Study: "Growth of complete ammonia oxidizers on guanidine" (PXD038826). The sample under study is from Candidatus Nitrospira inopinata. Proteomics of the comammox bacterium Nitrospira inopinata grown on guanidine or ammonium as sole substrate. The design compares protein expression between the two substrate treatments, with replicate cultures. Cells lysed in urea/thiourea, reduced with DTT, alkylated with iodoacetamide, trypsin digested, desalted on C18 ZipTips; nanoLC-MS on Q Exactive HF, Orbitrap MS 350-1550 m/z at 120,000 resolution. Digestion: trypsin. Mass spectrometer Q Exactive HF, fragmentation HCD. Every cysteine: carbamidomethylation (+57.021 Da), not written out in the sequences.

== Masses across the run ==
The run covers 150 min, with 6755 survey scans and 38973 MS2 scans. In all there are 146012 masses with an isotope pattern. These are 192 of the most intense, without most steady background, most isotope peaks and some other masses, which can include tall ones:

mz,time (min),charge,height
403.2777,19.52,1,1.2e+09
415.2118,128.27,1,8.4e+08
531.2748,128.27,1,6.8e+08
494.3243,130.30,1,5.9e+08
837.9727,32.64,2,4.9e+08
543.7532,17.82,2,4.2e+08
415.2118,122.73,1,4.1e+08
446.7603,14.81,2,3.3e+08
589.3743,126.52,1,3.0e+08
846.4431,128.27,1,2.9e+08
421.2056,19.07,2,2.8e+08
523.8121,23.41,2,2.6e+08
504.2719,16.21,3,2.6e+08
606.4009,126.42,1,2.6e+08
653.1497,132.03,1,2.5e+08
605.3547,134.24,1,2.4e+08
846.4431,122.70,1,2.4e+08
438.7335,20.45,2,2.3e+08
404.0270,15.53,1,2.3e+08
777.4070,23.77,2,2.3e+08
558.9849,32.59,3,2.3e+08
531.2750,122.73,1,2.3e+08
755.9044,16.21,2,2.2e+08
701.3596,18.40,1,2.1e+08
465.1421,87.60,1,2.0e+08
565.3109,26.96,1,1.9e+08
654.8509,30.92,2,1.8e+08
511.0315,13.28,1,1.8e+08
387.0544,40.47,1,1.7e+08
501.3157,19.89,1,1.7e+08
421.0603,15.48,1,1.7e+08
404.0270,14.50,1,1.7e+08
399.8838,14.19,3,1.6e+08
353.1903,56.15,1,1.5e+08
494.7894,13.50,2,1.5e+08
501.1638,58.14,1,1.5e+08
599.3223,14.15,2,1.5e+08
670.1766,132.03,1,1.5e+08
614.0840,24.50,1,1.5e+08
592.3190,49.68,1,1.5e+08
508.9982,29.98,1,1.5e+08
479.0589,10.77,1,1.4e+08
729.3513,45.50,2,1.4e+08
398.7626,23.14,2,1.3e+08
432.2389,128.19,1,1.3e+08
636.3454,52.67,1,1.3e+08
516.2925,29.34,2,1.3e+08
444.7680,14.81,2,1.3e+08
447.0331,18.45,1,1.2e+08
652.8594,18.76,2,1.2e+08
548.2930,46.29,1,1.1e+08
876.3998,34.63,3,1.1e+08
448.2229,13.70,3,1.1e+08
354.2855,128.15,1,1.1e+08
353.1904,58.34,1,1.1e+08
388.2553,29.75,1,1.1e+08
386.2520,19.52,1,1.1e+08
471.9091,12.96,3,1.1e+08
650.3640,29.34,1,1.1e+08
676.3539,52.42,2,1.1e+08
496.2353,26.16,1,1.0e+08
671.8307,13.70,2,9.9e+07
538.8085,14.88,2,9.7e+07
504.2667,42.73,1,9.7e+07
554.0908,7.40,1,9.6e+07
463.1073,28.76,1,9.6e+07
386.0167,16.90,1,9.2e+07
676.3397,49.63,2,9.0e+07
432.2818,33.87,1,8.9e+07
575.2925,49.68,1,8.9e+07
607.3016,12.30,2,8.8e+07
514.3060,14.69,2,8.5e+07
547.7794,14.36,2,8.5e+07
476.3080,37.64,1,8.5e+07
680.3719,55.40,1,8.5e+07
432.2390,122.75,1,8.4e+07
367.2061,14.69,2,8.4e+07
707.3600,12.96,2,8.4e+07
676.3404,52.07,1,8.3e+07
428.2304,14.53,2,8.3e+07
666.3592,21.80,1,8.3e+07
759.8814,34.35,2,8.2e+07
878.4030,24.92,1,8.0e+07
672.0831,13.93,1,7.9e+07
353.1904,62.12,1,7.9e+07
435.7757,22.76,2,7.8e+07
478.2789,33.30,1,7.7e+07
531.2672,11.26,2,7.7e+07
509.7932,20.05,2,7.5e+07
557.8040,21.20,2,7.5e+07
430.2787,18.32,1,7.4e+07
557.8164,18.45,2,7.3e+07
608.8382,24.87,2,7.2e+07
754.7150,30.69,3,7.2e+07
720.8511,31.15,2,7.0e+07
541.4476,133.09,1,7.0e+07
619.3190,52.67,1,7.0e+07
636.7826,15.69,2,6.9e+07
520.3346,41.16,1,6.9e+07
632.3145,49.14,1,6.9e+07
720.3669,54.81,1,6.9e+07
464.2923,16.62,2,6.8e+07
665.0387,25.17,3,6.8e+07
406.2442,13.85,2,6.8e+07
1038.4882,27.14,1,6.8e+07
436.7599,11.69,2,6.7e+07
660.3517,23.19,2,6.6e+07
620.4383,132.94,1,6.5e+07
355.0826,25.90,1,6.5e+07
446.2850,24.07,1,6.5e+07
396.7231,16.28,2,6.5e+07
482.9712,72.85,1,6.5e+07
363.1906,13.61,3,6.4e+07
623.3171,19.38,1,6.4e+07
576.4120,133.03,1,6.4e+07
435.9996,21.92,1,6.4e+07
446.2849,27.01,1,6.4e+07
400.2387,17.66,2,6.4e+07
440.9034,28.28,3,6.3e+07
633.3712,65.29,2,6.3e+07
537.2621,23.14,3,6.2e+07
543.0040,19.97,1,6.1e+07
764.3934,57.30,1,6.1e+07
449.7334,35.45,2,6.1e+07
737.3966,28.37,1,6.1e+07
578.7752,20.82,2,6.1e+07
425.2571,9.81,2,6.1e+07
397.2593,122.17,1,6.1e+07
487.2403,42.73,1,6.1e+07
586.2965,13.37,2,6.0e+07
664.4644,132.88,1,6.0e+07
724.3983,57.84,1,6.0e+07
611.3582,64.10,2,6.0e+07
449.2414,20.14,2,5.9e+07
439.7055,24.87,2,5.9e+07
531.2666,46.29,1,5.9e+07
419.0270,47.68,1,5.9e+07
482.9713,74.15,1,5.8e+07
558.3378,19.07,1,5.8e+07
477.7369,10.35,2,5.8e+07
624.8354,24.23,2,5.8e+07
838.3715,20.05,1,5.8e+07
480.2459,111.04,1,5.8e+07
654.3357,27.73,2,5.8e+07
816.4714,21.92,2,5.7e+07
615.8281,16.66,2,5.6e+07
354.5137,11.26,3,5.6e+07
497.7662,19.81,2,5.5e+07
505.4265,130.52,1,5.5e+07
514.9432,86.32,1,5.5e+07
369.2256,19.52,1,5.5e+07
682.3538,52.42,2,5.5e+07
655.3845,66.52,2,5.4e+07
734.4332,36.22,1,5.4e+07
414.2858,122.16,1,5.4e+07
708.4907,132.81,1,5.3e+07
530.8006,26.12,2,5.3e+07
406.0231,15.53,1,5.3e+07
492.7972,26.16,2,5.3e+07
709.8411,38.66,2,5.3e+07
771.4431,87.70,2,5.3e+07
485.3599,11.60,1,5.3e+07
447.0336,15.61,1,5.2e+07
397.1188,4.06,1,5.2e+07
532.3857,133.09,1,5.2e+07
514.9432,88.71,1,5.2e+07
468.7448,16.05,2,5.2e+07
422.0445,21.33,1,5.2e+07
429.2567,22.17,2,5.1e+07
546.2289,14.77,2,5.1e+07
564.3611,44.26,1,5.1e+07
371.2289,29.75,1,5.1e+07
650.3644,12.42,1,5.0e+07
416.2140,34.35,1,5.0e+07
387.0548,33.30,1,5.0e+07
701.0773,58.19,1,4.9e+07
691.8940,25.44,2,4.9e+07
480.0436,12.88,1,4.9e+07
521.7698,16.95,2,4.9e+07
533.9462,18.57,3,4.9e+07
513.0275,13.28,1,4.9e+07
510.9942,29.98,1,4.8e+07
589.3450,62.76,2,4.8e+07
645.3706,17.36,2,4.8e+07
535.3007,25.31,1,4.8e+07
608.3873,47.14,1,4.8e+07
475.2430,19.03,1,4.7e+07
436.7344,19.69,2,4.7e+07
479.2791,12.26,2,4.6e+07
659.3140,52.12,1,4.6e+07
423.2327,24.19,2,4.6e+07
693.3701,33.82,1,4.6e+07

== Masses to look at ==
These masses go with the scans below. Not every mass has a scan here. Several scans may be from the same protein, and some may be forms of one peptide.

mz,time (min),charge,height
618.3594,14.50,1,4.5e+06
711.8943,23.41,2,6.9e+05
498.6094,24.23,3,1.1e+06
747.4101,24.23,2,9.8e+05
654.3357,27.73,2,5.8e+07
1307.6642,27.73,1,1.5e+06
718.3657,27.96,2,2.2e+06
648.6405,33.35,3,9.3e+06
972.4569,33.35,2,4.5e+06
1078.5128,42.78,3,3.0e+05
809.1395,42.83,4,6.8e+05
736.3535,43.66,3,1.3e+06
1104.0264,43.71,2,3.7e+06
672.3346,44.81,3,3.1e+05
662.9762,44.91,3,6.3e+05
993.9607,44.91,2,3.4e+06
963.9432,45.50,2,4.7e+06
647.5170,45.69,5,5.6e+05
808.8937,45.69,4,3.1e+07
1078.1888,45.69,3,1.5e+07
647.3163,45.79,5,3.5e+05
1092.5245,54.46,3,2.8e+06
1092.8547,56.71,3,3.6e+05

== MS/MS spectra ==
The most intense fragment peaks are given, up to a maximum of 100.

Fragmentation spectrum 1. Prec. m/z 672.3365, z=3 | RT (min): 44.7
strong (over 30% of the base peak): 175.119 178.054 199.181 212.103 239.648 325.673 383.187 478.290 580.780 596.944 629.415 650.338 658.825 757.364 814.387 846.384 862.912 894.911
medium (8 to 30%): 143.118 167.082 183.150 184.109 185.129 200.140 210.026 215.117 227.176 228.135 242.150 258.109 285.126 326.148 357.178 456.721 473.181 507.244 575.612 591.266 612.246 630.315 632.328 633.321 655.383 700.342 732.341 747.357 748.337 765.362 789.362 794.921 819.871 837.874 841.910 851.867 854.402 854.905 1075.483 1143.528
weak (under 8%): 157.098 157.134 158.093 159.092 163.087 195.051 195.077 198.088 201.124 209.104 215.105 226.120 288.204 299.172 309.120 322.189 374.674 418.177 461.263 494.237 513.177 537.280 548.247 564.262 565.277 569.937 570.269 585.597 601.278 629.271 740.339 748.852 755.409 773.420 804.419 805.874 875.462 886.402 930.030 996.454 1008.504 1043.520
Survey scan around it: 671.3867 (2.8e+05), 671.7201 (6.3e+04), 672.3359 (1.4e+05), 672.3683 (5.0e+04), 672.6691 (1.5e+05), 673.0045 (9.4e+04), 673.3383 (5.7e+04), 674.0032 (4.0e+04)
Identified fragments: 175.119: y1 +R, 478.290: y3 +FR, 239.648: y3++, 650.338: y5 +GD, 325.673: y5++, 765.362: y6 +N(+0.98), 383.187: y6++, 456.721: y7++ +F, 507.244: y8++ +T, 580.780: y9++ +F, 630.315: y10++ +V, 658.825: y11++ +G, 732.341: y12++ +M(+15.99), 789.362: y13++ +N, 846.384: y14++ +N, 894.911: y15++ +P, 596.944: y15+++, 227.176: b2 +LI, 158.093: y1-NH3, 461.263: y3-NH3, 632.328: y5-H2O, 747.357: y6-H2O, 748.337: y6-NH3, 374.674: y6-NH3++, 996.454: y8-NH3, 1143.528: y9-NH3, 700.342: y12-CH4SO++, 757.364: y13-CH4SO++, 814.387: y14-CH4SO++, 837.874: y14-NH3++, 862.912: y15-CH4SO++, 886.402: y15-NH3++, 199.181: a2, 157.098: internal GV, 184.109: internal PN-CO, 212.103: internal PN, 326.148: internal PNN, 418.177: internal NM(+15.99)GV, 473.181: internal PNNM(+15.99), 629.271: internal PNNM(+15.99)GV
Peptide: LIPNNM(+15.99)GVFTFN(+0.98)GDFRR (prob. 99%)

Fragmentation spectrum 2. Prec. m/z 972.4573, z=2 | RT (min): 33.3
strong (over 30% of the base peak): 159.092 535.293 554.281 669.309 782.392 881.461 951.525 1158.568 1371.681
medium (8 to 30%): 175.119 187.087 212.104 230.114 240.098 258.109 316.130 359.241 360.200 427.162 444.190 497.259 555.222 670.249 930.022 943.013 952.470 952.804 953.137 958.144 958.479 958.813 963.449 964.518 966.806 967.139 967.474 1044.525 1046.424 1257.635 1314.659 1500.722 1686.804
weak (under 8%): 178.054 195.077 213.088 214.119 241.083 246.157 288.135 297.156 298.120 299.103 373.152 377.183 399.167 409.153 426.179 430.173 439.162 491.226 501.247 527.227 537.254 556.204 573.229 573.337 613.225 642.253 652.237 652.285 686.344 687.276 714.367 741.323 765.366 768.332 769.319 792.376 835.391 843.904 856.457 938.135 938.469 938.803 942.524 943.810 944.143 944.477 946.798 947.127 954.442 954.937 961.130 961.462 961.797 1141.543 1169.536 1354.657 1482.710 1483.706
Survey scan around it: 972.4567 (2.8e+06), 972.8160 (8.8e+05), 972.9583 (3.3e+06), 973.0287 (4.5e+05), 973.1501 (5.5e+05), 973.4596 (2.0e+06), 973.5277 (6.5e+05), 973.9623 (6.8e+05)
Identified fragments: 175.119: y1 +R, 246.157: y2 +A, 360.200: y3 +N, 497.259: y4 +H, 554.281: y5 +G, 669.309: y6 +D, 782.392: y7 +I, 881.461: y8 +V, 1044.525: y9 +Y, 1158.568: y10 +N, 1257.635: y11 +V, 1314.659: y12 +G, 1371.681: y13 +G, 686.344: y13++, 1500.722: y14 +E, 1686.804: y15 +W, 843.904: y15++, 258.109: b2 +QE, 444.190: b3 +W, 573.229: b4 +E, 687.276: b6 +GG, 537.254: y5-NH3, 652.285: y6-NH3, 765.366: y7-NH3, 1141.543: y10-NH3, 1354.657: y13-NH3, 1482.710: y14-H2O, 1483.706: y14-NH3, 835.391: y15-NH3++, 240.098: b2-H2O, 241.083: b2-NH3, 426.179: b3-H2O, 427.162: b3-NH3, 555.222: b4-H2O, 556.204: b4-NH3, 613.225: b5-NH3, 670.249: b6-NH3, 768.332: b7-H2O, 769.319: b7-NH3, 1046.424: b9-NH3, 230.114: a2, 963.449: p-H2O++, 214.119: internal VN, 288.135: internal EW-CO, 298.120: internal EW-H2O, 316.130: internal EW, 373.152: internal WEG, 377.183: internal VNY, 430.173: internal WEGG, 159.092: immonium W
Peptide: QEWEGGVNYVIDGHNAR (prob. 99%)

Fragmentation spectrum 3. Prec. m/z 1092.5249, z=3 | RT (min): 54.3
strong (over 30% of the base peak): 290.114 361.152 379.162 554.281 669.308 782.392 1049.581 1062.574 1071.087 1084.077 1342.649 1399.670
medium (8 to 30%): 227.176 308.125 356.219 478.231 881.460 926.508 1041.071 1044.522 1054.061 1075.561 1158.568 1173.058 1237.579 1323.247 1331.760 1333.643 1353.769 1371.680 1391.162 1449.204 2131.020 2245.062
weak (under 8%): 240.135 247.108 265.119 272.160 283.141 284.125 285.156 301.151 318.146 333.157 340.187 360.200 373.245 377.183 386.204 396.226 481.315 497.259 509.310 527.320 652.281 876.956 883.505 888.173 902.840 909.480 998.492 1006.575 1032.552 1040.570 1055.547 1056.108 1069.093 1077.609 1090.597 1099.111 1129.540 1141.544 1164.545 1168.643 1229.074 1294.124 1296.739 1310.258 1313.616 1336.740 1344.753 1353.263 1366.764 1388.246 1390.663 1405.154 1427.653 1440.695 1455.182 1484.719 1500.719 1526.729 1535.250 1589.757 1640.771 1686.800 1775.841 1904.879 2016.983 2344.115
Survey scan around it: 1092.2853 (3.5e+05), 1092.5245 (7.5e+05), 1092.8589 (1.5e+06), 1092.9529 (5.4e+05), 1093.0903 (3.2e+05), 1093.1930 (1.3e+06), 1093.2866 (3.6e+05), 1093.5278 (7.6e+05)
Compared with scan 2, the neutral mass is about 1331.65 Da heavier. The peaks in common include scan 2's y6, y7, y8, y9, y10, y13, y14 and y15. Shifted by that mass: scan 2's b2 to 1589.757 (b14 here), b3 to 1775.841 (b15 here), b4 to 1904.879 (b16 here).
Identified fragments: 360.200: y3 +NAR, 497.259: y4 +H, 554.281: y5 +G, 669.308: y6 +D, 782.392: y7 +I, 881.460: y8 +V, 1044.522: y9 +Y, 1158.568: y10 +N, 1371.680: y13 +GGV, 1500.719: y14 +E, 1686.800: y15 +W, 1129.540: y20++, 1173.058: y21++ +S, 1237.579: y22++ +E, 1294.124: y23++ +L, 1342.649: y24++ +P, 1399.670: y25++ +N, 1449.204: y26++ +V, 1484.719: y27++ +A, 1535.250: y28++ +T, 308.125: b2 +(+43.01)-YT, 379.162: b3 +A, 478.231: b4 +V, 1589.757: b14, 1775.841: b15 +W, 1904.879: b16 +E, 652.281: y6-NH3, 1141.544: y10-NH3, 1164.545: y21-NH3++, 1229.074: y22-NH3++, 1333.643: y24-H2O++, 1390.663: y25-H2O++, 1391.162: y25-NH3++, 1440.695: y26-NH3++, 1526.729: y28-NH3++, 290.114: b2-H2O, 361.152: b3-H2O, 272.160: internal TAV, 285.156: internal AVN, 340.187: internal PLE, 377.183: internal VNY, 386.204: internal TAVN
Peptide: (+43.01)-YTAVNPLESASRQEWEGGVNYVIDGHNAR (prob. 90%)

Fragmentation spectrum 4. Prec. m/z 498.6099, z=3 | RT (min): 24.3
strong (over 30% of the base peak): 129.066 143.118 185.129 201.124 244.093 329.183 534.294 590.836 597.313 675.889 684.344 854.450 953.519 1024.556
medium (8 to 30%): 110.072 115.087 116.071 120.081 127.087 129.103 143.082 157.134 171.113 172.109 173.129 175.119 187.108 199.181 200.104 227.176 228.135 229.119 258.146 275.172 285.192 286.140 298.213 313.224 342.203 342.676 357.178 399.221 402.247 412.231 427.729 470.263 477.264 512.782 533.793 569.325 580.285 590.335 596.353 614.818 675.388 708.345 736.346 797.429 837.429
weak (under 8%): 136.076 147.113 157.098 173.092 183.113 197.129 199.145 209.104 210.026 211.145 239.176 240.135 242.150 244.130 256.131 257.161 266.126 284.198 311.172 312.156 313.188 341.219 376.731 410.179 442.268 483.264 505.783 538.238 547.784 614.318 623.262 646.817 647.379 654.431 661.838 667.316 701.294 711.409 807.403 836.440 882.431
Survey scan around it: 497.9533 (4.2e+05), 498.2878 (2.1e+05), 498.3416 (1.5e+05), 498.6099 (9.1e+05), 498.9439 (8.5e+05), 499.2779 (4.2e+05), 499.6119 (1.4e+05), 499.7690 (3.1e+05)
Identified fragments: 147.113: y1 +K, 275.172: y2 +Q, 412.231: y3 +H, 597.313: y5 +GQ, 684.344: y6 +S, 342.676: y6++, 797.429: y7 +L, 399.221: y7++, 854.450: y8 +G, 427.729: y8++, 953.519: y9 +V, 477.264: y9++, 1024.556: y10 +A, 512.782: y10++, 569.325: y11++ +I, 129.066: b2 +AG, 244.093: b3 +D, 357.178: b4 +I, 470.263: b5 +I, 129.103: y1-H2O, 257.161: y2-H2O, 258.146: y2-NH3, 580.285: y5-NH3, 667.316: y6-NH3, 836.440: y8-H2O, 837.429: y8-NH3, 329.183: a4, 442.268: a5, 143.118: internal AV-CO, 157.098: internal VG, 157.134: internal IA-CO, 171.113: internal AV, 173.129: internal LS-CO, 183.113: internal LS-H2O, 185.129: internal IA, 199.181: internal II-CO, 201.124: internal LS, 227.176: internal II, 228.135: internal AVG, 229.119: internal DI, 266.126: internal QH, 284.198: internal IAV, 286.140: internal GDI, 298.213: internal IIA, 341.219: internal IAVG, 342.203: internal DII, 410.179: internal SGQH, 110.072: immonium H
Peptide: AGDIIAVGLSGQHQK (prob. 99%)

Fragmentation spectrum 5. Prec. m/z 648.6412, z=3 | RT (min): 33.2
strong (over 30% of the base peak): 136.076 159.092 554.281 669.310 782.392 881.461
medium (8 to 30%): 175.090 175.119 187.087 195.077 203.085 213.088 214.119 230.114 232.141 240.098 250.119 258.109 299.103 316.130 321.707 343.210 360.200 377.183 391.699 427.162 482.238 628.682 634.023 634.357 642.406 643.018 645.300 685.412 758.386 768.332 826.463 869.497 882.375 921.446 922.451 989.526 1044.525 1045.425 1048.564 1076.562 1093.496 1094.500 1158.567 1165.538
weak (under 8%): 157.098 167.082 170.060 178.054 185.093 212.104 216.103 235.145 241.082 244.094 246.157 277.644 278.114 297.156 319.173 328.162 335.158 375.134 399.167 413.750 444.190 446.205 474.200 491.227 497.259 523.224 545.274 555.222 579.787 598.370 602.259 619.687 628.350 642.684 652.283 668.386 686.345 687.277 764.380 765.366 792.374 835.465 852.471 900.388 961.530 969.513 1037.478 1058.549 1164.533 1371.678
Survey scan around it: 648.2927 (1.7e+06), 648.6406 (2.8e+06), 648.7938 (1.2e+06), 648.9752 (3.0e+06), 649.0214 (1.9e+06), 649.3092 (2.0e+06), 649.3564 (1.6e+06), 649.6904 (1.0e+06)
Same neutral mass as scan 2, in a different charge state and at about the same time. The peaks in common include that scan's y5, y6, y7, y8, y9, y10, y13 and y13++.
Identified fragments: 175.119: y1 +R, 246.157: y2 +A, 360.200: y3 +N, 497.259: y4 +H, 554.281: y5 +G, 277.644: y5++, 669.310: y6 +D, 335.158: y6++, 782.392: y7 +I, 391.699: y7++, 881.461: y8 +V, 1044.525: y9 +Y, 1158.567: y10 +N, 579.787: y10++, 1371.678: y13 +GGV, 686.345: y13++, 258.109: b2 +QE, 444.190: b3 +W, 687.277: b6 +EGG, 900.388: b8 +VN, 652.283: y6-NH3, 764.380: y7-H2O, 765.366: y7-NH3, 240.098: b2-H2O, 241.082: b2-NH3, 427.162: b3-NH3, 555.222: b4-H2O, 768.332: b7-H2O, 882.375: b8-H2O, 230.114: a2, 157.098: internal GV, 214.119: internal VN, 244.094: internal EGG, 250.119: internal NY-CO, 278.114: internal NY, 316.130: internal EW, 328.162: internal GGVN, 377.183: internal VNY, 136.076: immonium Y, 159.092: immonium W
Peptide: QEWEGGVNYVIDGHNAR (prob. 99%)

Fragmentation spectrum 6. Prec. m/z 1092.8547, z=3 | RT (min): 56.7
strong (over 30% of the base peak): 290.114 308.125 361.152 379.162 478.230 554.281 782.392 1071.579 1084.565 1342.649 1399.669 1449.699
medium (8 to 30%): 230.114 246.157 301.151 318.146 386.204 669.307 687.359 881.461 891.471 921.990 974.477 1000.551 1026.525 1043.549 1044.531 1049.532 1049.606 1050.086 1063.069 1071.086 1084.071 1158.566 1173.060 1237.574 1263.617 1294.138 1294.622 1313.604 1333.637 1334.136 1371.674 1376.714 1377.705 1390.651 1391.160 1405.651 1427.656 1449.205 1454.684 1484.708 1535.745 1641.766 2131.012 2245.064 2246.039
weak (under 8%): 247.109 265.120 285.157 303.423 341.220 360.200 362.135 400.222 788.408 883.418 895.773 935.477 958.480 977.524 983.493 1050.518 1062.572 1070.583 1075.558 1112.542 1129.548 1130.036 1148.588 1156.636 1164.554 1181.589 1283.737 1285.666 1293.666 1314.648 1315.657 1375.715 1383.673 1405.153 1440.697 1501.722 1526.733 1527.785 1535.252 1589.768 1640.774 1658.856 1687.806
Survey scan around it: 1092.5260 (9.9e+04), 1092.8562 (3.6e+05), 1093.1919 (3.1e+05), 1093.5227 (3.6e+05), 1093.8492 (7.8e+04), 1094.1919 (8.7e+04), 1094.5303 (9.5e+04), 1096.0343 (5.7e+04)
Identified fragments: no assignments
Peptide: no peptide assigned

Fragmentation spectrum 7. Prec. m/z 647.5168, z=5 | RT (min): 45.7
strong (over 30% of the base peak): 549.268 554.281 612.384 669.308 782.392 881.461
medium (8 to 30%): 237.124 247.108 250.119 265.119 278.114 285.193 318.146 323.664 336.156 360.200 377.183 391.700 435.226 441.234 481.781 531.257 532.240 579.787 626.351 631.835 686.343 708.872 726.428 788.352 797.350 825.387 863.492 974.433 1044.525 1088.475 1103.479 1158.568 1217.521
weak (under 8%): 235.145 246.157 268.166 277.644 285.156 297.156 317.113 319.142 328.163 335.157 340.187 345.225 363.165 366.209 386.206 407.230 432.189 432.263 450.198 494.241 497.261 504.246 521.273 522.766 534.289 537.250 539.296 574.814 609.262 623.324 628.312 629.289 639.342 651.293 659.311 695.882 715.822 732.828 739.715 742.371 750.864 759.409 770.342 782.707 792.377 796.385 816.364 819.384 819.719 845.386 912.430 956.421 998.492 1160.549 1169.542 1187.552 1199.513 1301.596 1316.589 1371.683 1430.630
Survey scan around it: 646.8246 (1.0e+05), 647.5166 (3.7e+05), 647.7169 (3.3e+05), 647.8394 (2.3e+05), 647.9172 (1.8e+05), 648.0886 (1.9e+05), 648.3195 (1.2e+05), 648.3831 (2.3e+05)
Identified fragments: 246.157: y2 +AR, 360.200: y3 +N, 497.261: y4 +H, 554.281: y5 +G, 277.644: y5++, 669.308: y6 +D, 335.157: y6++, 782.392: y7 +I, 391.700: y7++, 881.461: y8 +V, 441.234: y8++, 1044.525: y9 +Y, 522.766: y9++, 1158.568: y10 +N, 579.787: y10++, 1371.683: y13 +GGV, 686.343: y13++, 750.864: y14++ +E, 825.387: y22+++, 265.119: b2 +YT, 336.156: b3 +A, 435.226: b4 +V, 549.268: b5 +N, 759.409: b7 +PL, 537.250: y5-NH3, 651.293: y6-H2O, 247.108: b2-H2O, 318.146: b3-H2O, 531.257: b5-H2O, 532.240: b5-NH3, 628.312: b6-H2O, 629.289: b6-NH3, 237.124: a2, 407.230: a4, 521.273: a5, 250.119: internal NY-CO, 278.114: internal NY, 285.156: internal AVN, 328.163: internal GGVN, 340.187: internal PLE, 377.183: internal VNY, 386.206: internal TAVN
Peptide: YTAVNPLESASRQEWEGGVNYVIDGHNAR isolated at M+1 (prob. 99%)

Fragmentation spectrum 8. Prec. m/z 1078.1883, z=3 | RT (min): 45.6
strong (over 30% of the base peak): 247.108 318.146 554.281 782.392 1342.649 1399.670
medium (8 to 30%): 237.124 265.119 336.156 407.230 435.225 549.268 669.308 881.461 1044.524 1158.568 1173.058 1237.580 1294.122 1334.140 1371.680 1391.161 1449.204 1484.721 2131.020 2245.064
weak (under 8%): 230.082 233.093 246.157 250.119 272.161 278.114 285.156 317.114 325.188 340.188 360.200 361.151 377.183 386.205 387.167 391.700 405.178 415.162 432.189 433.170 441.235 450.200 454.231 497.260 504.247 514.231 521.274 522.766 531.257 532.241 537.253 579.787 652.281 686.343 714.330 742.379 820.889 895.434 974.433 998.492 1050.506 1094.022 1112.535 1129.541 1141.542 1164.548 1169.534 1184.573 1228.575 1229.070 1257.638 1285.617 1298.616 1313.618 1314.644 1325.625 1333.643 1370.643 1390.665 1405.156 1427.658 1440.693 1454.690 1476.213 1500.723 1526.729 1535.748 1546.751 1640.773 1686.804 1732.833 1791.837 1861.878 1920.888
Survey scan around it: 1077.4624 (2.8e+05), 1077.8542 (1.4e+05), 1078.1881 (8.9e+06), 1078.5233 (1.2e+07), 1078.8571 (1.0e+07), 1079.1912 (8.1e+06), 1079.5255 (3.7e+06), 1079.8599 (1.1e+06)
Relative to scan 3, this peptide measures about 43.01 Da lighter. Shared peaks include scan 3's y20++, y21++, y22++, y23++, y24++, y25++, y26++ and y27++. Moved by the same mass: scan 3's b2 to 265.119, b3 to 336.156, b4 to 435.225, b14 to 1546.751, b15 to 1732.833.
Identified fragments: 246.157: y2 +AR, 360.200: y3 +N, 497.260: y4 +H, 554.281: y5 +G, 669.308: y6 +D, 782.392: y7 +I, 391.700: y7++, 881.461: y8 +V, 441.235: y8++, 1044.524: y9 +Y, 522.766: y9++, 1158.568: y10 +N, 579.787: y10++, 1257.638: y11 +V, 1371.680: y13 +GG, 686.343: y13++, 1500.723: y14 +E, 1686.804: y15 +W, 1050.506: y18++ +RQE, 1094.022: y19++ +S, 1129.541: y20++ +A, 1173.058: y21++ +S, 1237.580: y22++ +E, 1294.122: y23++ +L, 1342.649: y24++ +P, 1399.670: y25++ +N, 1449.204: y26++ +V, 1484.721: y27++ +A, 265.119: b2 +YT, 336.156: b3 +A, 435.225: b4 +V, 549.268: b5 +N, 1546.751: b14, 1732.833: b15 +W, 1861.878: b16 +E, 537.253: y5-NH3, 652.281: y6-NH3, 1141.542: y10-NH3, 1164.548: y21-NH3++, 1228.575: y22-H2O++, 1229.070: y22-NH3++, 1285.617: y23-NH3++, 1333.643: y24-H2O++, 1334.140: y24-NH3++, 1390.665: y25-H2O++, 1391.161: y25-NH3++, 1440.693: y26-NH3++, 1476.213: y27-NH3++, 1526.729: y28-NH3++, 247.108: b2-H2O, 318.146: b3-H2O, 531.257: b5-H2O, 532.241: b5-NH3, 742.379: b7-NH3, 237.124: a2, 407.230: a4, 521.274: a5, 250.119: internal NY-CO, 272.161: internal TAV, 278.114: internal NY, 285.156: internal AVN, 325.188: internal NPL, 340.188: internal PLE, 377.183: internal VNY, 386.205: internal TAVN, 454.231: internal NPLE
Peptide: YTAVNPLESASRQEWEGGVNYVIDGHNAR (prob. 99%)

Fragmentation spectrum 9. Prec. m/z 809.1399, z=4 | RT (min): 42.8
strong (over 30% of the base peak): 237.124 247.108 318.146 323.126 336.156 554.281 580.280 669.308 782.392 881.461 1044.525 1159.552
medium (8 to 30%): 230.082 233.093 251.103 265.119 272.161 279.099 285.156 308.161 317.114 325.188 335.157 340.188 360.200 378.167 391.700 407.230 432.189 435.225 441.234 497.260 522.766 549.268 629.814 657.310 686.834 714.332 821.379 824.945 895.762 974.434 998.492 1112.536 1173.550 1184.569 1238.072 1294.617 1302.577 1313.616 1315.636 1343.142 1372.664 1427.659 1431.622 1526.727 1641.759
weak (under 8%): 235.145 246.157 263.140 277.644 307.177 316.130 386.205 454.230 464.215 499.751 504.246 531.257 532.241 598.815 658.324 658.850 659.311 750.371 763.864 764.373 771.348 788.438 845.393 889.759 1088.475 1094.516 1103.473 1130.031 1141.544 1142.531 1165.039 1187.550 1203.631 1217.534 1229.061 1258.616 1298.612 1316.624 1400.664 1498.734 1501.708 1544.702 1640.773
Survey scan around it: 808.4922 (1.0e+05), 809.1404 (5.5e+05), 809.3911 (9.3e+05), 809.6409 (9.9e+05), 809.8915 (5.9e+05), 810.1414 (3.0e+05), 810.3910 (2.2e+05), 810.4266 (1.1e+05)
Against scan 8, this peptide measures about 0.99 Da heavier. Recurring here: scan 8's y5, y6, y7, y7++, y8, y8++, y9 and y9++. Moved by the same mass, divided by the ion's charge: scan 8's y10 to 1159.552, y10++ to 580.280, y11 to 1258.616, y13 to 1372.664, y13++ to 686.834.
Identified fragments: 246.157: y2 +AR, 360.200: y3 +N, 497.260: y4 +H, 554.281: y5 +G, 277.644: y5++, 669.308: y6 +D, 335.157: y6++, 782.392: y7 +I, 391.700: y7++, 881.461: y8 +V, 441.234: y8++, 1044.525: y9 +Y, 522.766: y9++, 1159.552: y10 +N(+0.98), 580.280: y10++, 1258.616: y11 +V, 629.814: y11++, 1315.636: y12 +G, 658.324: y12++, 1372.664: y13 +G, 686.834: y13++, 1501.708: y14 +E, 1094.516: y19++, 1130.031: y20++ +A, 1173.550: y21++ +S, 1238.072: y22++ +E, 1294.617: y23++ +L, 1343.142: y24++ +P, 895.762: y24+++, 265.119: b2 +YT, 336.156: b3 +A, 435.225: b4 +V, 549.268: b5 +N, 1141.544: y10-H2O, 1142.531: y10-NH3, 1298.612: y12-NH3, 1165.039: y21-NH3++, 1229.061: y22-H2O++, 1526.727: y28-H2O++, 247.108: b2-H2O, 318.146: b3-H2O, 531.257: b5-H2O, 532.241: b5-NH3, 237.124: a2, 308.161: a3, 407.230: a4, 235.145: internal YV-CO, 251.103: internal N(+0.98)Y-CO, 263.140: internal YV, 272.161: internal TAV, 279.099: internal N(+0.98)Y, 285.156: internal AVN, 316.130: internal EW, 325.188: internal NPL, 340.188: internal PLE, 378.167: internal VN(+0.98)Y, 386.205: internal TAVN, 454.230: internal NPLE
Peptide: YTAVNPLESASRQEWEGGVN(+0.98)YVIDGHNAR (prob. 99%)

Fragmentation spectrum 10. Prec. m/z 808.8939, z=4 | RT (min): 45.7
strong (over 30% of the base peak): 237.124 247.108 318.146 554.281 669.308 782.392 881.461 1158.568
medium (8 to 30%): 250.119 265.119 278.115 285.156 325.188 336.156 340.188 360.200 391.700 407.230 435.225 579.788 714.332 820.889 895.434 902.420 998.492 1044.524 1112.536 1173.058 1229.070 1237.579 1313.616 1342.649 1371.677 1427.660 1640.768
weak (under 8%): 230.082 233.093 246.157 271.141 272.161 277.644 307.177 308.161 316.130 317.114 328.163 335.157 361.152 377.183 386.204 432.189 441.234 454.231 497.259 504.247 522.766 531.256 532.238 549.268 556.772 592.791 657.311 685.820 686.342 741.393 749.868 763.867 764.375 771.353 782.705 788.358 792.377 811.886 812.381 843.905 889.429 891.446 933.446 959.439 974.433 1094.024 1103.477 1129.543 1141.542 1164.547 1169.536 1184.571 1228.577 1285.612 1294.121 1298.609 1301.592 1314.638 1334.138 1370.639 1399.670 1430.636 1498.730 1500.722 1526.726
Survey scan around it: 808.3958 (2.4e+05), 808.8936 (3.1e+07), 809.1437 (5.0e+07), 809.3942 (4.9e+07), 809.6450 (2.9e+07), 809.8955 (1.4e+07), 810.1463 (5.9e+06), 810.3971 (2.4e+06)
Same neutral mass as scan 8, at another charge and at about the same time. The peaks in common include that scan's y14, y19++, y20++, y21++, y22++, y23++, y24++ and y25++.
Identified fragments: 246.157: y2 +AR, 360.200: y3 +N, 497.259: y4 +H, 554.281: y5 +G, 277.644: y5++, 669.308: y6 +D, 335.157: y6++, 782.392: y7 +I, 391.700: y7++, 881.461: y8 +V, 441.234: y8++, 1044.524: y9 +Y, 522.766: y9++, 1158.568: y10 +N, 579.788: y10++, 1371.677: y13 +GGV, 686.342: y13++, 1500.722: y14 +E, 843.905: y15++ +W, 1094.024: y19++, 1129.543: y20++ +A, 1173.058: y21++ +S, 1237.579: y22++ +E, 1294.121: y23++ +L, 1342.649: y24++ +P, 895.434: y24+++, 1399.670: y25++ +N, 933.446: y25+++, 265.119: b2 +YT, 336.156: b3 +A, 435.225: b4 +V, 549.268: b5 +N, 764.375: y7-H2O, 1141.542: y10-NH3, 1164.547: y21-NH3++, 1228.577: y22-H2O++, 1229.070: y22-NH3++, 1285.612: y23-NH3++, 1334.138: y24-NH3++, 1526.726: y28-NH3++, 247.108: b2-H2O, 318.146: b3-H2O, 531.256: b5-H2O, 532.238: b5-NH3, 741.393: b7-H2O, 237.124: a2, 308.161: a3, 407.230: a4, 250.119: internal NY-CO, 271.141: internal GVN, 272.161: internal TAV, 278.115: internal NY, 285.156: internal AVN, 316.130: internal EW, 325.188: internal NPL, 328.163: internal GGVN, 340.188: internal PLE, 377.183: internal VNY, 386.204: internal TAVN, 454.231: internal NPLE
Peptide: YTAVNPLESASRQEWEGGVNYVIDGHNAR (prob. 99%)

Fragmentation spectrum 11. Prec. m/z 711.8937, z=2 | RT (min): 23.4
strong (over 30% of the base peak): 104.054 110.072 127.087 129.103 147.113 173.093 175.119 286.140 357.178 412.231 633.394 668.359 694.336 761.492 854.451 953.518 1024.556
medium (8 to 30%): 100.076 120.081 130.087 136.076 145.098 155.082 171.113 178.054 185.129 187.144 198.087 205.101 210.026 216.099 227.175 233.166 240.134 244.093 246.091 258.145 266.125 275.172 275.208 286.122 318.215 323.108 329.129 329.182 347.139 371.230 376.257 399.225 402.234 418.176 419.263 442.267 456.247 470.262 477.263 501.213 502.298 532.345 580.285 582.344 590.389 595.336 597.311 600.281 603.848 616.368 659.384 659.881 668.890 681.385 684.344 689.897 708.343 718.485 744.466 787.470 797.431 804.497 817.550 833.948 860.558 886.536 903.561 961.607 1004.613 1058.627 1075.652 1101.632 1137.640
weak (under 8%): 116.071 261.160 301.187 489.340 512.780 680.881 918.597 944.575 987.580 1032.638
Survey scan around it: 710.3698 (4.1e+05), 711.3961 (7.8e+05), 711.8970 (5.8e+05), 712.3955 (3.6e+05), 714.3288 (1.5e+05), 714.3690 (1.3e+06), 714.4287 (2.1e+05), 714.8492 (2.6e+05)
Against scan 4, the neutral mass is about 71.04 Da lighter. The peaks in common include scan 4's y5, y6, y7, y8, y9, y9++, y10 and y10++. Shifted by that mass: that scan's b4 to 286.140 (b3 here), b5 to 399.225 (b4 here).
Identified fragments: 147.113: y1 +K, 275.172: y2 +Q, 412.231: y3 +H, 597.311: y5 +GQ, 684.344: y6 +S, 797.431: y7 +L, 854.451: y8 +G, 953.518: y9 +V, 477.263: y9++, 1024.556: y10 +A, 512.780: y10++, 1137.640: y11 +I, 286.140: b3 +GDI, 399.225: b4 +I, 470.262: b5 +A, 129.103: y1-H2O, 130.087: y1-NH3, 580.285: y5-NH3, 258.145: a3, 371.230: a4, 442.267: a5, 110.072: immonium H
Peptide: GDIIAVGLSGQHQK (prob. 99%)

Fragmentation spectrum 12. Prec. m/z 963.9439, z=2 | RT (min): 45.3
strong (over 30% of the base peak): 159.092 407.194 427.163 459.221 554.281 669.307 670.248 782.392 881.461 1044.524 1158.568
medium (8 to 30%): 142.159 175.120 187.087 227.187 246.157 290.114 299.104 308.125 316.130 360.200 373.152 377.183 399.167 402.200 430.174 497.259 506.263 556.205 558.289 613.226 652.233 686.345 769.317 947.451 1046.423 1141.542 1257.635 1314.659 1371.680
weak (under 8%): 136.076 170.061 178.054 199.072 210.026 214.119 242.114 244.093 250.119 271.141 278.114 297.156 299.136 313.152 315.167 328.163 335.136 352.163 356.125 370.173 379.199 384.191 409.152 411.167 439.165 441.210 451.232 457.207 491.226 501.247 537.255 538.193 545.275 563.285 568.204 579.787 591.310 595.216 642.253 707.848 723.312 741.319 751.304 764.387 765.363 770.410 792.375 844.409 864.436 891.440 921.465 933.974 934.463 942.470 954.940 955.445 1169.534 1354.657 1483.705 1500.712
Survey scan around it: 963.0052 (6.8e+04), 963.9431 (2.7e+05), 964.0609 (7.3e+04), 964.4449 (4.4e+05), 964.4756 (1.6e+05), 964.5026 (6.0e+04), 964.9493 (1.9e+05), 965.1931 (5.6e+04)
Compared with scan 2, the neutral mass is about 17.03 Da lighter. The peaks in common include that scan's y8, y9, y10, y11, y12, y13, y13++ and y14. Shifted by that mass: scan 2's b3 to 427.163, b4 to 556.205, b6 to 670.248.
Identified fragments: 175.120: y1 +R, 246.157: y2 +A, 360.200: y3 +N, 497.259: y4 +H, 554.281: y5 +G, 669.307: y6 +D, 782.392: y7 +I, 881.461: y8 +V, 1044.524: y9 +Y, 1158.568: y10 +N, 579.787: y10++, 1257.635: y11 +V, 1314.659: y12 +G, 1371.680: y13 +G, 686.345: y13++, 1500.712: y14 +E, 427.163: b3 +(-17.03)-QEW, 556.205: b4 +E, 613.226: b5 +G, 670.248: b6 +G, 769.317: b7 +V, 1046.423: b9 +NY, 537.255: y5-NH3, 764.387: y7-H2O, 765.363: y7-NH3, 864.436: y8-NH3, 1141.542: y10-NH3, 1354.657: y13-NH3, 1483.705: y14-NH3, 409.152: b3-H2O, 538.193: b4-H2O, 595.216: b5-H2O, 652.233: b6-H2O, 751.304: b7-H2O, 399.167: a3, 642.253: a6, 741.319: a7, 954.940: p-H2O++, 214.119: internal VN, 244.093: internal EGG, 250.119: internal NY-CO, 271.141: internal GVN, 278.114: internal NY, 316.130: internal EW, 328.163: internal GGVN, 373.152: internal WEG, 377.183: internal VNY, 430.174: internal WEGG, 136.076: immonium Y, 159.092: immonium W, 955.445: p-H2O++ 13C
Peptide: (-17.03)-QEWEGGVNYVIDGHNAR (prob. 99%)

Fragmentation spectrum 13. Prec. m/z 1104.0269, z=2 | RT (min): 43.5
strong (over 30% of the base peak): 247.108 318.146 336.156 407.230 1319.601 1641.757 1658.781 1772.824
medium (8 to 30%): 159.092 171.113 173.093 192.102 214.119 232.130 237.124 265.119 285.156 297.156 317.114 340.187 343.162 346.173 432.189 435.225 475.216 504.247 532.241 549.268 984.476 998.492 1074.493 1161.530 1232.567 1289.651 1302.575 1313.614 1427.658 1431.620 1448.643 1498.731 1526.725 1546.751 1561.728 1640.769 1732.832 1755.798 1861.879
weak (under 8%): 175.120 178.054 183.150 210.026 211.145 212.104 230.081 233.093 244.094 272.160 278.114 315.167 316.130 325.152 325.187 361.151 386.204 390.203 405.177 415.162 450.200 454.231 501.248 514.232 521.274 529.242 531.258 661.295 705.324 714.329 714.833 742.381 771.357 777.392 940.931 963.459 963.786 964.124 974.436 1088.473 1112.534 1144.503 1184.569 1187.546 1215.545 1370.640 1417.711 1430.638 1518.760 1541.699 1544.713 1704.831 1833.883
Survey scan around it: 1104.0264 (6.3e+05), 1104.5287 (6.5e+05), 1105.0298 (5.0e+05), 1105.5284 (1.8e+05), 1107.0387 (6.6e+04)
Relative to scan 8, the neutral mass is about 1025.50 Da lighter. Recurring here: scan 8's b2, b3, b4, b5, b14, b15 and b16. Shifted by that mass: that scan's y11 to 232.130 (y2 here), y13 to 346.173 (y4 here), y14 to 475.216 (y5 here), y15 to 661.295 (y6 here).
Identified fragments: 232.130: y2 +VN, 346.173: y4 +GG, 475.216: y5 +E, 661.295: y6 +W, 1074.493: y9 +RQE, 1161.530: y10 +S, 1232.567: y11 +A, 1319.601: y12 +S, 1448.643: y13 +E, 1561.728: y14 +L, 1658.781: y15 +P, 1772.824: y16 +N, 265.119: b2 +YT, 336.156: b3 +A, 435.225: b4 +V, 549.268: b5 +N, 1289.651: b12, 1417.711: b13 +Q, 1546.751: b14 +E, 1732.832: b15 +W, 1861.879: b16 +E, 214.119: y2-H2O, 1144.503: y10-NH3, 1215.545: y11-NH3, 1302.575: y12-NH3, 1430.638: y13-H2O, 1431.620: y13-NH3, 1544.713: y14-NH3, 1640.769: y15-H2O, 1641.757: y15-NH3, 1755.798: y16-NH3, 963.459: y18-NH3++, 247.108: b2-H2O, 318.146: b3-H2O, 531.258: b5-H2O, 532.241: b5-NH3, 742.381: b7-NH3, 237.124: a2, 407.230: a4, 521.274: a5, 1518.760: a14, 1704.831: a15, 1833.883: a16, 171.113: internal AV, 173.093: internal TA, 183.150: internal PL-CO, 211.145: internal PL, 212.104: internal NP, 244.094: internal EGG, 272.160: internal TAV, 285.156: internal AVN, 316.130: internal EW, 325.187: internal NPL, 340.187: internal PLE, 343.162: internal EGGV, 386.204: internal TAVN, 454.231: internal NPLE, 159.092: immonium W
Peptide: YTAVNPLESASRQEWEGGVN (prob. 99%)

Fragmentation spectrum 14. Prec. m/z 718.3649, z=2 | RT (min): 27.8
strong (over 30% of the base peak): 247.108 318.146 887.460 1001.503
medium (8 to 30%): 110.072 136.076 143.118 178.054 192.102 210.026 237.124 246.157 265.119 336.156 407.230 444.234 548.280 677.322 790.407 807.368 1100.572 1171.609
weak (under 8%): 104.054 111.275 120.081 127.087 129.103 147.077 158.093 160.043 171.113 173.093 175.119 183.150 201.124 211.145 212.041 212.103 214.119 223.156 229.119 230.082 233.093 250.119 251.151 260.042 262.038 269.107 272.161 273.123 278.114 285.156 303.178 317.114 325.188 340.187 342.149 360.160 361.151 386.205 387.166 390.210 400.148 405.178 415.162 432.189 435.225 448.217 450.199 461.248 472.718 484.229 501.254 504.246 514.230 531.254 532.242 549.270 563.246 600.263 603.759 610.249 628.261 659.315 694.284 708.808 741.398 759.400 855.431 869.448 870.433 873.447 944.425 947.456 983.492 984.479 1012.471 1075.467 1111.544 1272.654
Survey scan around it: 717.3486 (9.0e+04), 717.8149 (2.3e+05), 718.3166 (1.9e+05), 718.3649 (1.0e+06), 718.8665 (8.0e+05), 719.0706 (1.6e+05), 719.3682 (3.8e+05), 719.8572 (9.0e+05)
Against scan 13, the neutral mass is about 771.32 Da lighter. Shared peaks include scan 13's b2, b3, b4 and b5. Shifted by that mass: scan 13's y9 to 303.178 (y2 here), y10 to 390.210 (y3 here), y11 to 461.248 (y4 here), y12 to 548.280 (y5 here), y13 to 677.322 (y6 here).
Identified fragments: 147.077: y1 +Q, 303.178: y2 +R, 390.210: y3 +S, 461.248: y4 +A, 548.280: y5 +S, 677.322: y6 +E, 790.407: y7 +L, 887.460: y8 +P, 444.234: y8++, 1001.503: y9 +N, 501.254: y9++, 1100.572: y10 +V, 1171.609: y11 +A, 1272.654: y12 +T, 265.119: b2 +YT, 336.156: b3 +A, 435.225: b4 +V, 549.270: b5 +N, 759.400: b7 +PL, 659.315: y6-H2O, 869.448: y8-H2O, 983.492: y9-H2O, 984.479: y9-NH3, 247.108: b2-H2O, 318.146: b3-H2O, 531.254: b5-H2O, 532.242: b5-NH3, 741.398: b7-H2O, 870.433: b8-H2O, 237.124: a2, 407.230: a4, 143.118: internal AV-CO, 171.113: internal AV, 173.093: internal TA, 183.150: internal PL-CO, 211.145: internal PL, 212.103: internal NP, 214.119: internal VN, 272.161: internal TAV, 285.156: internal AVN, 325.188: internal NPL, 340.187: internal PLE, 386.205: internal TAVN, 136.076: immonium Y
Peptide: YTAVNPLESASRQ (prob. 99%)

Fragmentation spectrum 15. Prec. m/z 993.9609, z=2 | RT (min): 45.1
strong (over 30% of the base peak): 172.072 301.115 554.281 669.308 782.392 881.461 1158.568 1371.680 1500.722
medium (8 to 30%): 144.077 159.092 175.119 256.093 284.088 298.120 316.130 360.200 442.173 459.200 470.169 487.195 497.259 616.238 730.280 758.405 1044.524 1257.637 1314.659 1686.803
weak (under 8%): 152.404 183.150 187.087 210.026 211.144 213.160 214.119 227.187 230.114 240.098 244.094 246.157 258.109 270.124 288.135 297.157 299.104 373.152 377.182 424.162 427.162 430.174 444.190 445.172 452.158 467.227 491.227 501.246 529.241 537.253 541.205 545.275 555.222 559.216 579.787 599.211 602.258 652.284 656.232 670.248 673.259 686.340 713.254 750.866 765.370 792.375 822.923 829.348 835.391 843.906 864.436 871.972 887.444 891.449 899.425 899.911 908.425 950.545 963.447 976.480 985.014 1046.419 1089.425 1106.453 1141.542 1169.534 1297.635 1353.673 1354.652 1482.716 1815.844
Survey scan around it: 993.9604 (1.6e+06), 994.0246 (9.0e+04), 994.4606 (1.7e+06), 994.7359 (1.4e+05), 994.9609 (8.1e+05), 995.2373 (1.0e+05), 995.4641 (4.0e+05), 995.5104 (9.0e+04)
Relative to scan 5, the neutral mass is about 43.01 Da heavier. The peaks in common include that scan's y6, y7, y8, y9, y10, y10++, y13 and y13++. Moved by the same mass: scan 5's b2 to 301.115, b3 to 487.195, b6 to 730.280.
Identified fragments: 175.119: y1 +R, 246.157: y2 +A, 360.200: y3 +N, 497.259: y4 +H, 554.281: y5 +G, 669.308: y6 +D, 782.392: y7 +I, 881.461: y8 +V, 1044.524: y9 +Y, 1158.568: y10 +N, 579.787: y10++, 1257.637: y11 +V, 1314.659: y12 +G, 1371.680: y13 +G, 686.340: y13++, 1500.722: y14 +E, 750.866: y14++, 1686.803: y15 +W, 843.906: y15++, 1815.844: y16 +E, 908.425: y16++, 172.072: b1 +(+43.01)-Q, 301.115: b2 +E, 487.195: b3 +W, 616.238: b4 +E, 673.259: b5 +G, 730.280: b6 +G, 829.348: b7 +V, 1106.453: b9 +NY, 537.253: y5-NH3, 652.284: y6-NH3, 765.370: y7-NH3, 864.436: y8-NH3, 1141.542: y10-NH3, 1297.635: y12-NH3, 1353.673: y13-H2O, 1354.652: y13-NH3, 1482.716: y14-H2O, 835.391: y15-NH3++, 899.425: y16-H2O++, 899.911: y16-NH3++, 284.088: b2-NH3, 470.169: b3-NH3, 599.211: b4-NH3, 656.232: b5-NH3, 713.254: b6-NH3, 1089.425: b9-NH3, 144.077: a1, 459.200: a3, 213.160: internal VI, 214.119: internal VN, 244.094: internal EGG, 288.135: internal EW-CO, 298.120: internal EW-H2O, 316.130: internal EW, 373.152: internal WEG, 377.182: internal VNY, 427.162: internal EWE-H2O, 430.174: internal WEGG, 445.172: internal EWE, 159.092: immonium W
Peptide: (+43.01)-QEWEGGVNYVIDGHNAR (prob. 85%)

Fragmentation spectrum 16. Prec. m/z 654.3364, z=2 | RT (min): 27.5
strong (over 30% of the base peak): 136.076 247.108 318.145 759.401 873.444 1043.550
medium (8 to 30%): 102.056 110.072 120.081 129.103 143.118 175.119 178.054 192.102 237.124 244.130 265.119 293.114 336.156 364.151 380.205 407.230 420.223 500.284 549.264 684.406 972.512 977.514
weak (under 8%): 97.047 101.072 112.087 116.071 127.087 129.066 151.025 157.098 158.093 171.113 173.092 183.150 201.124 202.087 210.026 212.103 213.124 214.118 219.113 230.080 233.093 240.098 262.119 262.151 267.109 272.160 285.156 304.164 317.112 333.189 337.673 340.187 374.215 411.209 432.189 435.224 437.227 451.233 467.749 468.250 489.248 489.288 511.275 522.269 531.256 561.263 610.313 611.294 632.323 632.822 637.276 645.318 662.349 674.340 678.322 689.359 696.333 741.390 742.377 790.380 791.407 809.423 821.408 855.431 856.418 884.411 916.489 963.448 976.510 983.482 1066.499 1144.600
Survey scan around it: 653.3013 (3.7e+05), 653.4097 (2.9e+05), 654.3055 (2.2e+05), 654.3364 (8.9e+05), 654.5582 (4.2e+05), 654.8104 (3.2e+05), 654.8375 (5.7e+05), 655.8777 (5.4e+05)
Against scan 14, the neutral mass is about 128.06 Da lighter. The peaks in common include scan 14's b2, b3, b4, b5 and b7. Moved by the same mass: scan 14's y2 to 175.119 (y1 here), y3 to 262.151 (y2 here), y4 to 333.189 (y3 here), y5 to 420.223 (y4 here), y7 to 662.349 (y6 here).
Identified fragments: 175.119: y1 +R, 262.151: y2 +S, 333.189: y3 +A, 420.223: y4 +S, 662.349: y6 +LE, 380.205: y7++ +P, 873.444: y8 +N, 437.227: y8++, 972.512: y9 +V, 1043.550: y10 +A, 1144.600: y11 +T, 265.119: b2 +YT, 336.156: b3 +A, 435.224: b4 +V, 549.264: b5 +N, 759.401: b7 +PL, 158.093: y1-NH3, 855.431: y8-H2O, 856.418: y8-NH3, 247.108: b2-H2O, 318.145: b3-H2O, 531.256: b5-H2O, 741.390: b7-H2O, 742.377: b7-NH3, 237.124: a2, 407.230: a4, 143.118: internal AV-CO, 171.113: internal AV, 173.092: internal TA, 212.103: internal NP, 214.118: internal VN, 272.160: internal TAV, 285.156: internal AVN, 340.187: internal PLE, 102.056: immonium E, 112.087: immonium R-NH3, 136.076: immonium Y
Peptide: YTAVNPLESASR (prob. 99%)

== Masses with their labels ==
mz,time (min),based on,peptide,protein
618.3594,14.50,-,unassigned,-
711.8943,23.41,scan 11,GDIIAVGLSGQHQK,Short chain amide porin (A0A0S4KUZ2)
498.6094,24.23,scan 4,AGDIIAVGLSGQHQK,Short chain amide porin (A0A0S4KUZ2)
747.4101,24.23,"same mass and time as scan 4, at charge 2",AGDIIAVGLSGQHQK,Short chain amide porin (A0A0S4KUZ2)
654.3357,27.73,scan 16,YTAVNPLESASR,Short chain amide porin (A0A0S4KUZ2)
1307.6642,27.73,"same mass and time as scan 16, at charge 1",YTAVNPLESASR,Short chain amide porin (A0A0S4KUZ2)
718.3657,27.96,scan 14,YTAVNPLESASRQ,Short chain amide porin (A0A0S4KUZ2)
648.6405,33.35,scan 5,QEWEGGVNYVIDGHNAR,Short chain amide porin (A0A0S4KUZ2)
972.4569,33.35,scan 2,QEWEGGVNYVIDGHNAR,Short chain amide porin (A0A0S4KUZ2)
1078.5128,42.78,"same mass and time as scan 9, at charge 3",YTAVNPLESASRQEWEGGVN(+0.98)YVIDGHNAR,Short chain amide porin (A0A0S4KUZ2)
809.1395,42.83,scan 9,YTAVNPLESASRQEWEGGVN(+0.98)YVIDGHNAR,Short chain amide porin (A0A0S4KUZ2)
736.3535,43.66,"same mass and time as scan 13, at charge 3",YTAVNPLESASRQEWEGGVN,Short chain amide porin (A0A0S4KUZ2)
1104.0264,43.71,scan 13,YTAVNPLESASRQEWEGGVN,Short chain amide porin (A0A0S4KUZ2)
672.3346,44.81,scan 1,LIPNNM(+15.99)GVFTFN(+0.98)GDFRR,Short chain amide porin (A0A0S4KUZ2)
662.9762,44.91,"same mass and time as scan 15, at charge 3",(+43.01)-QEWEGGVNYVIDGHNAR,Short chain amide porin (A0A0S4KUZ2)
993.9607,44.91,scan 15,(+43.01)-QEWEGGVNYVIDGHNAR,Short chain amide porin (A0A0S4KUZ2)
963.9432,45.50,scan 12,(-17.03)-QEWEGGVNYVIDGHNAR,Short chain amide porin (A0A0S4KUZ2)
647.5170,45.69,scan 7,YTAVNPLESASRQEWEGGVNYVIDGHNAR isolated at M+1,Short chain amide porin (A0A0S4KUZ2)
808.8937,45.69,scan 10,YTAVNPLESASRQEWEGGVNYVIDGHNAR,Short chain amide porin (A0A0S4KUZ2)
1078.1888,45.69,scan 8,YTAVNPLESASRQEWEGGVNYVIDGHNAR,Short chain amide porin (A0A0S4KUZ2)
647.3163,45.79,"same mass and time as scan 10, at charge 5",YTAVNPLESASRQEWEGGVNYVIDGHNAR,Short chain amide porin (A0A0S4KUZ2)
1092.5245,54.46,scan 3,(+43.01)-YTAVNPLESASRQEWEGGVNYVIDGHNAR,Short chain amide porin (A0A0S4KUZ2)
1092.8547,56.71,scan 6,unassigned,-

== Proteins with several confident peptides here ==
- Scans 1, 2, 3, 4, 5, 7, 8, 9, 10, 11, 12, 13, 14, 15 and 16: 8 peptides of Short chain amide porin (NITINOP_2921, A0A0S4KUZ2, Candidatus Nitrospira). These scans cover residues 262-276, 303-319 and 370-398 of its 435 residues.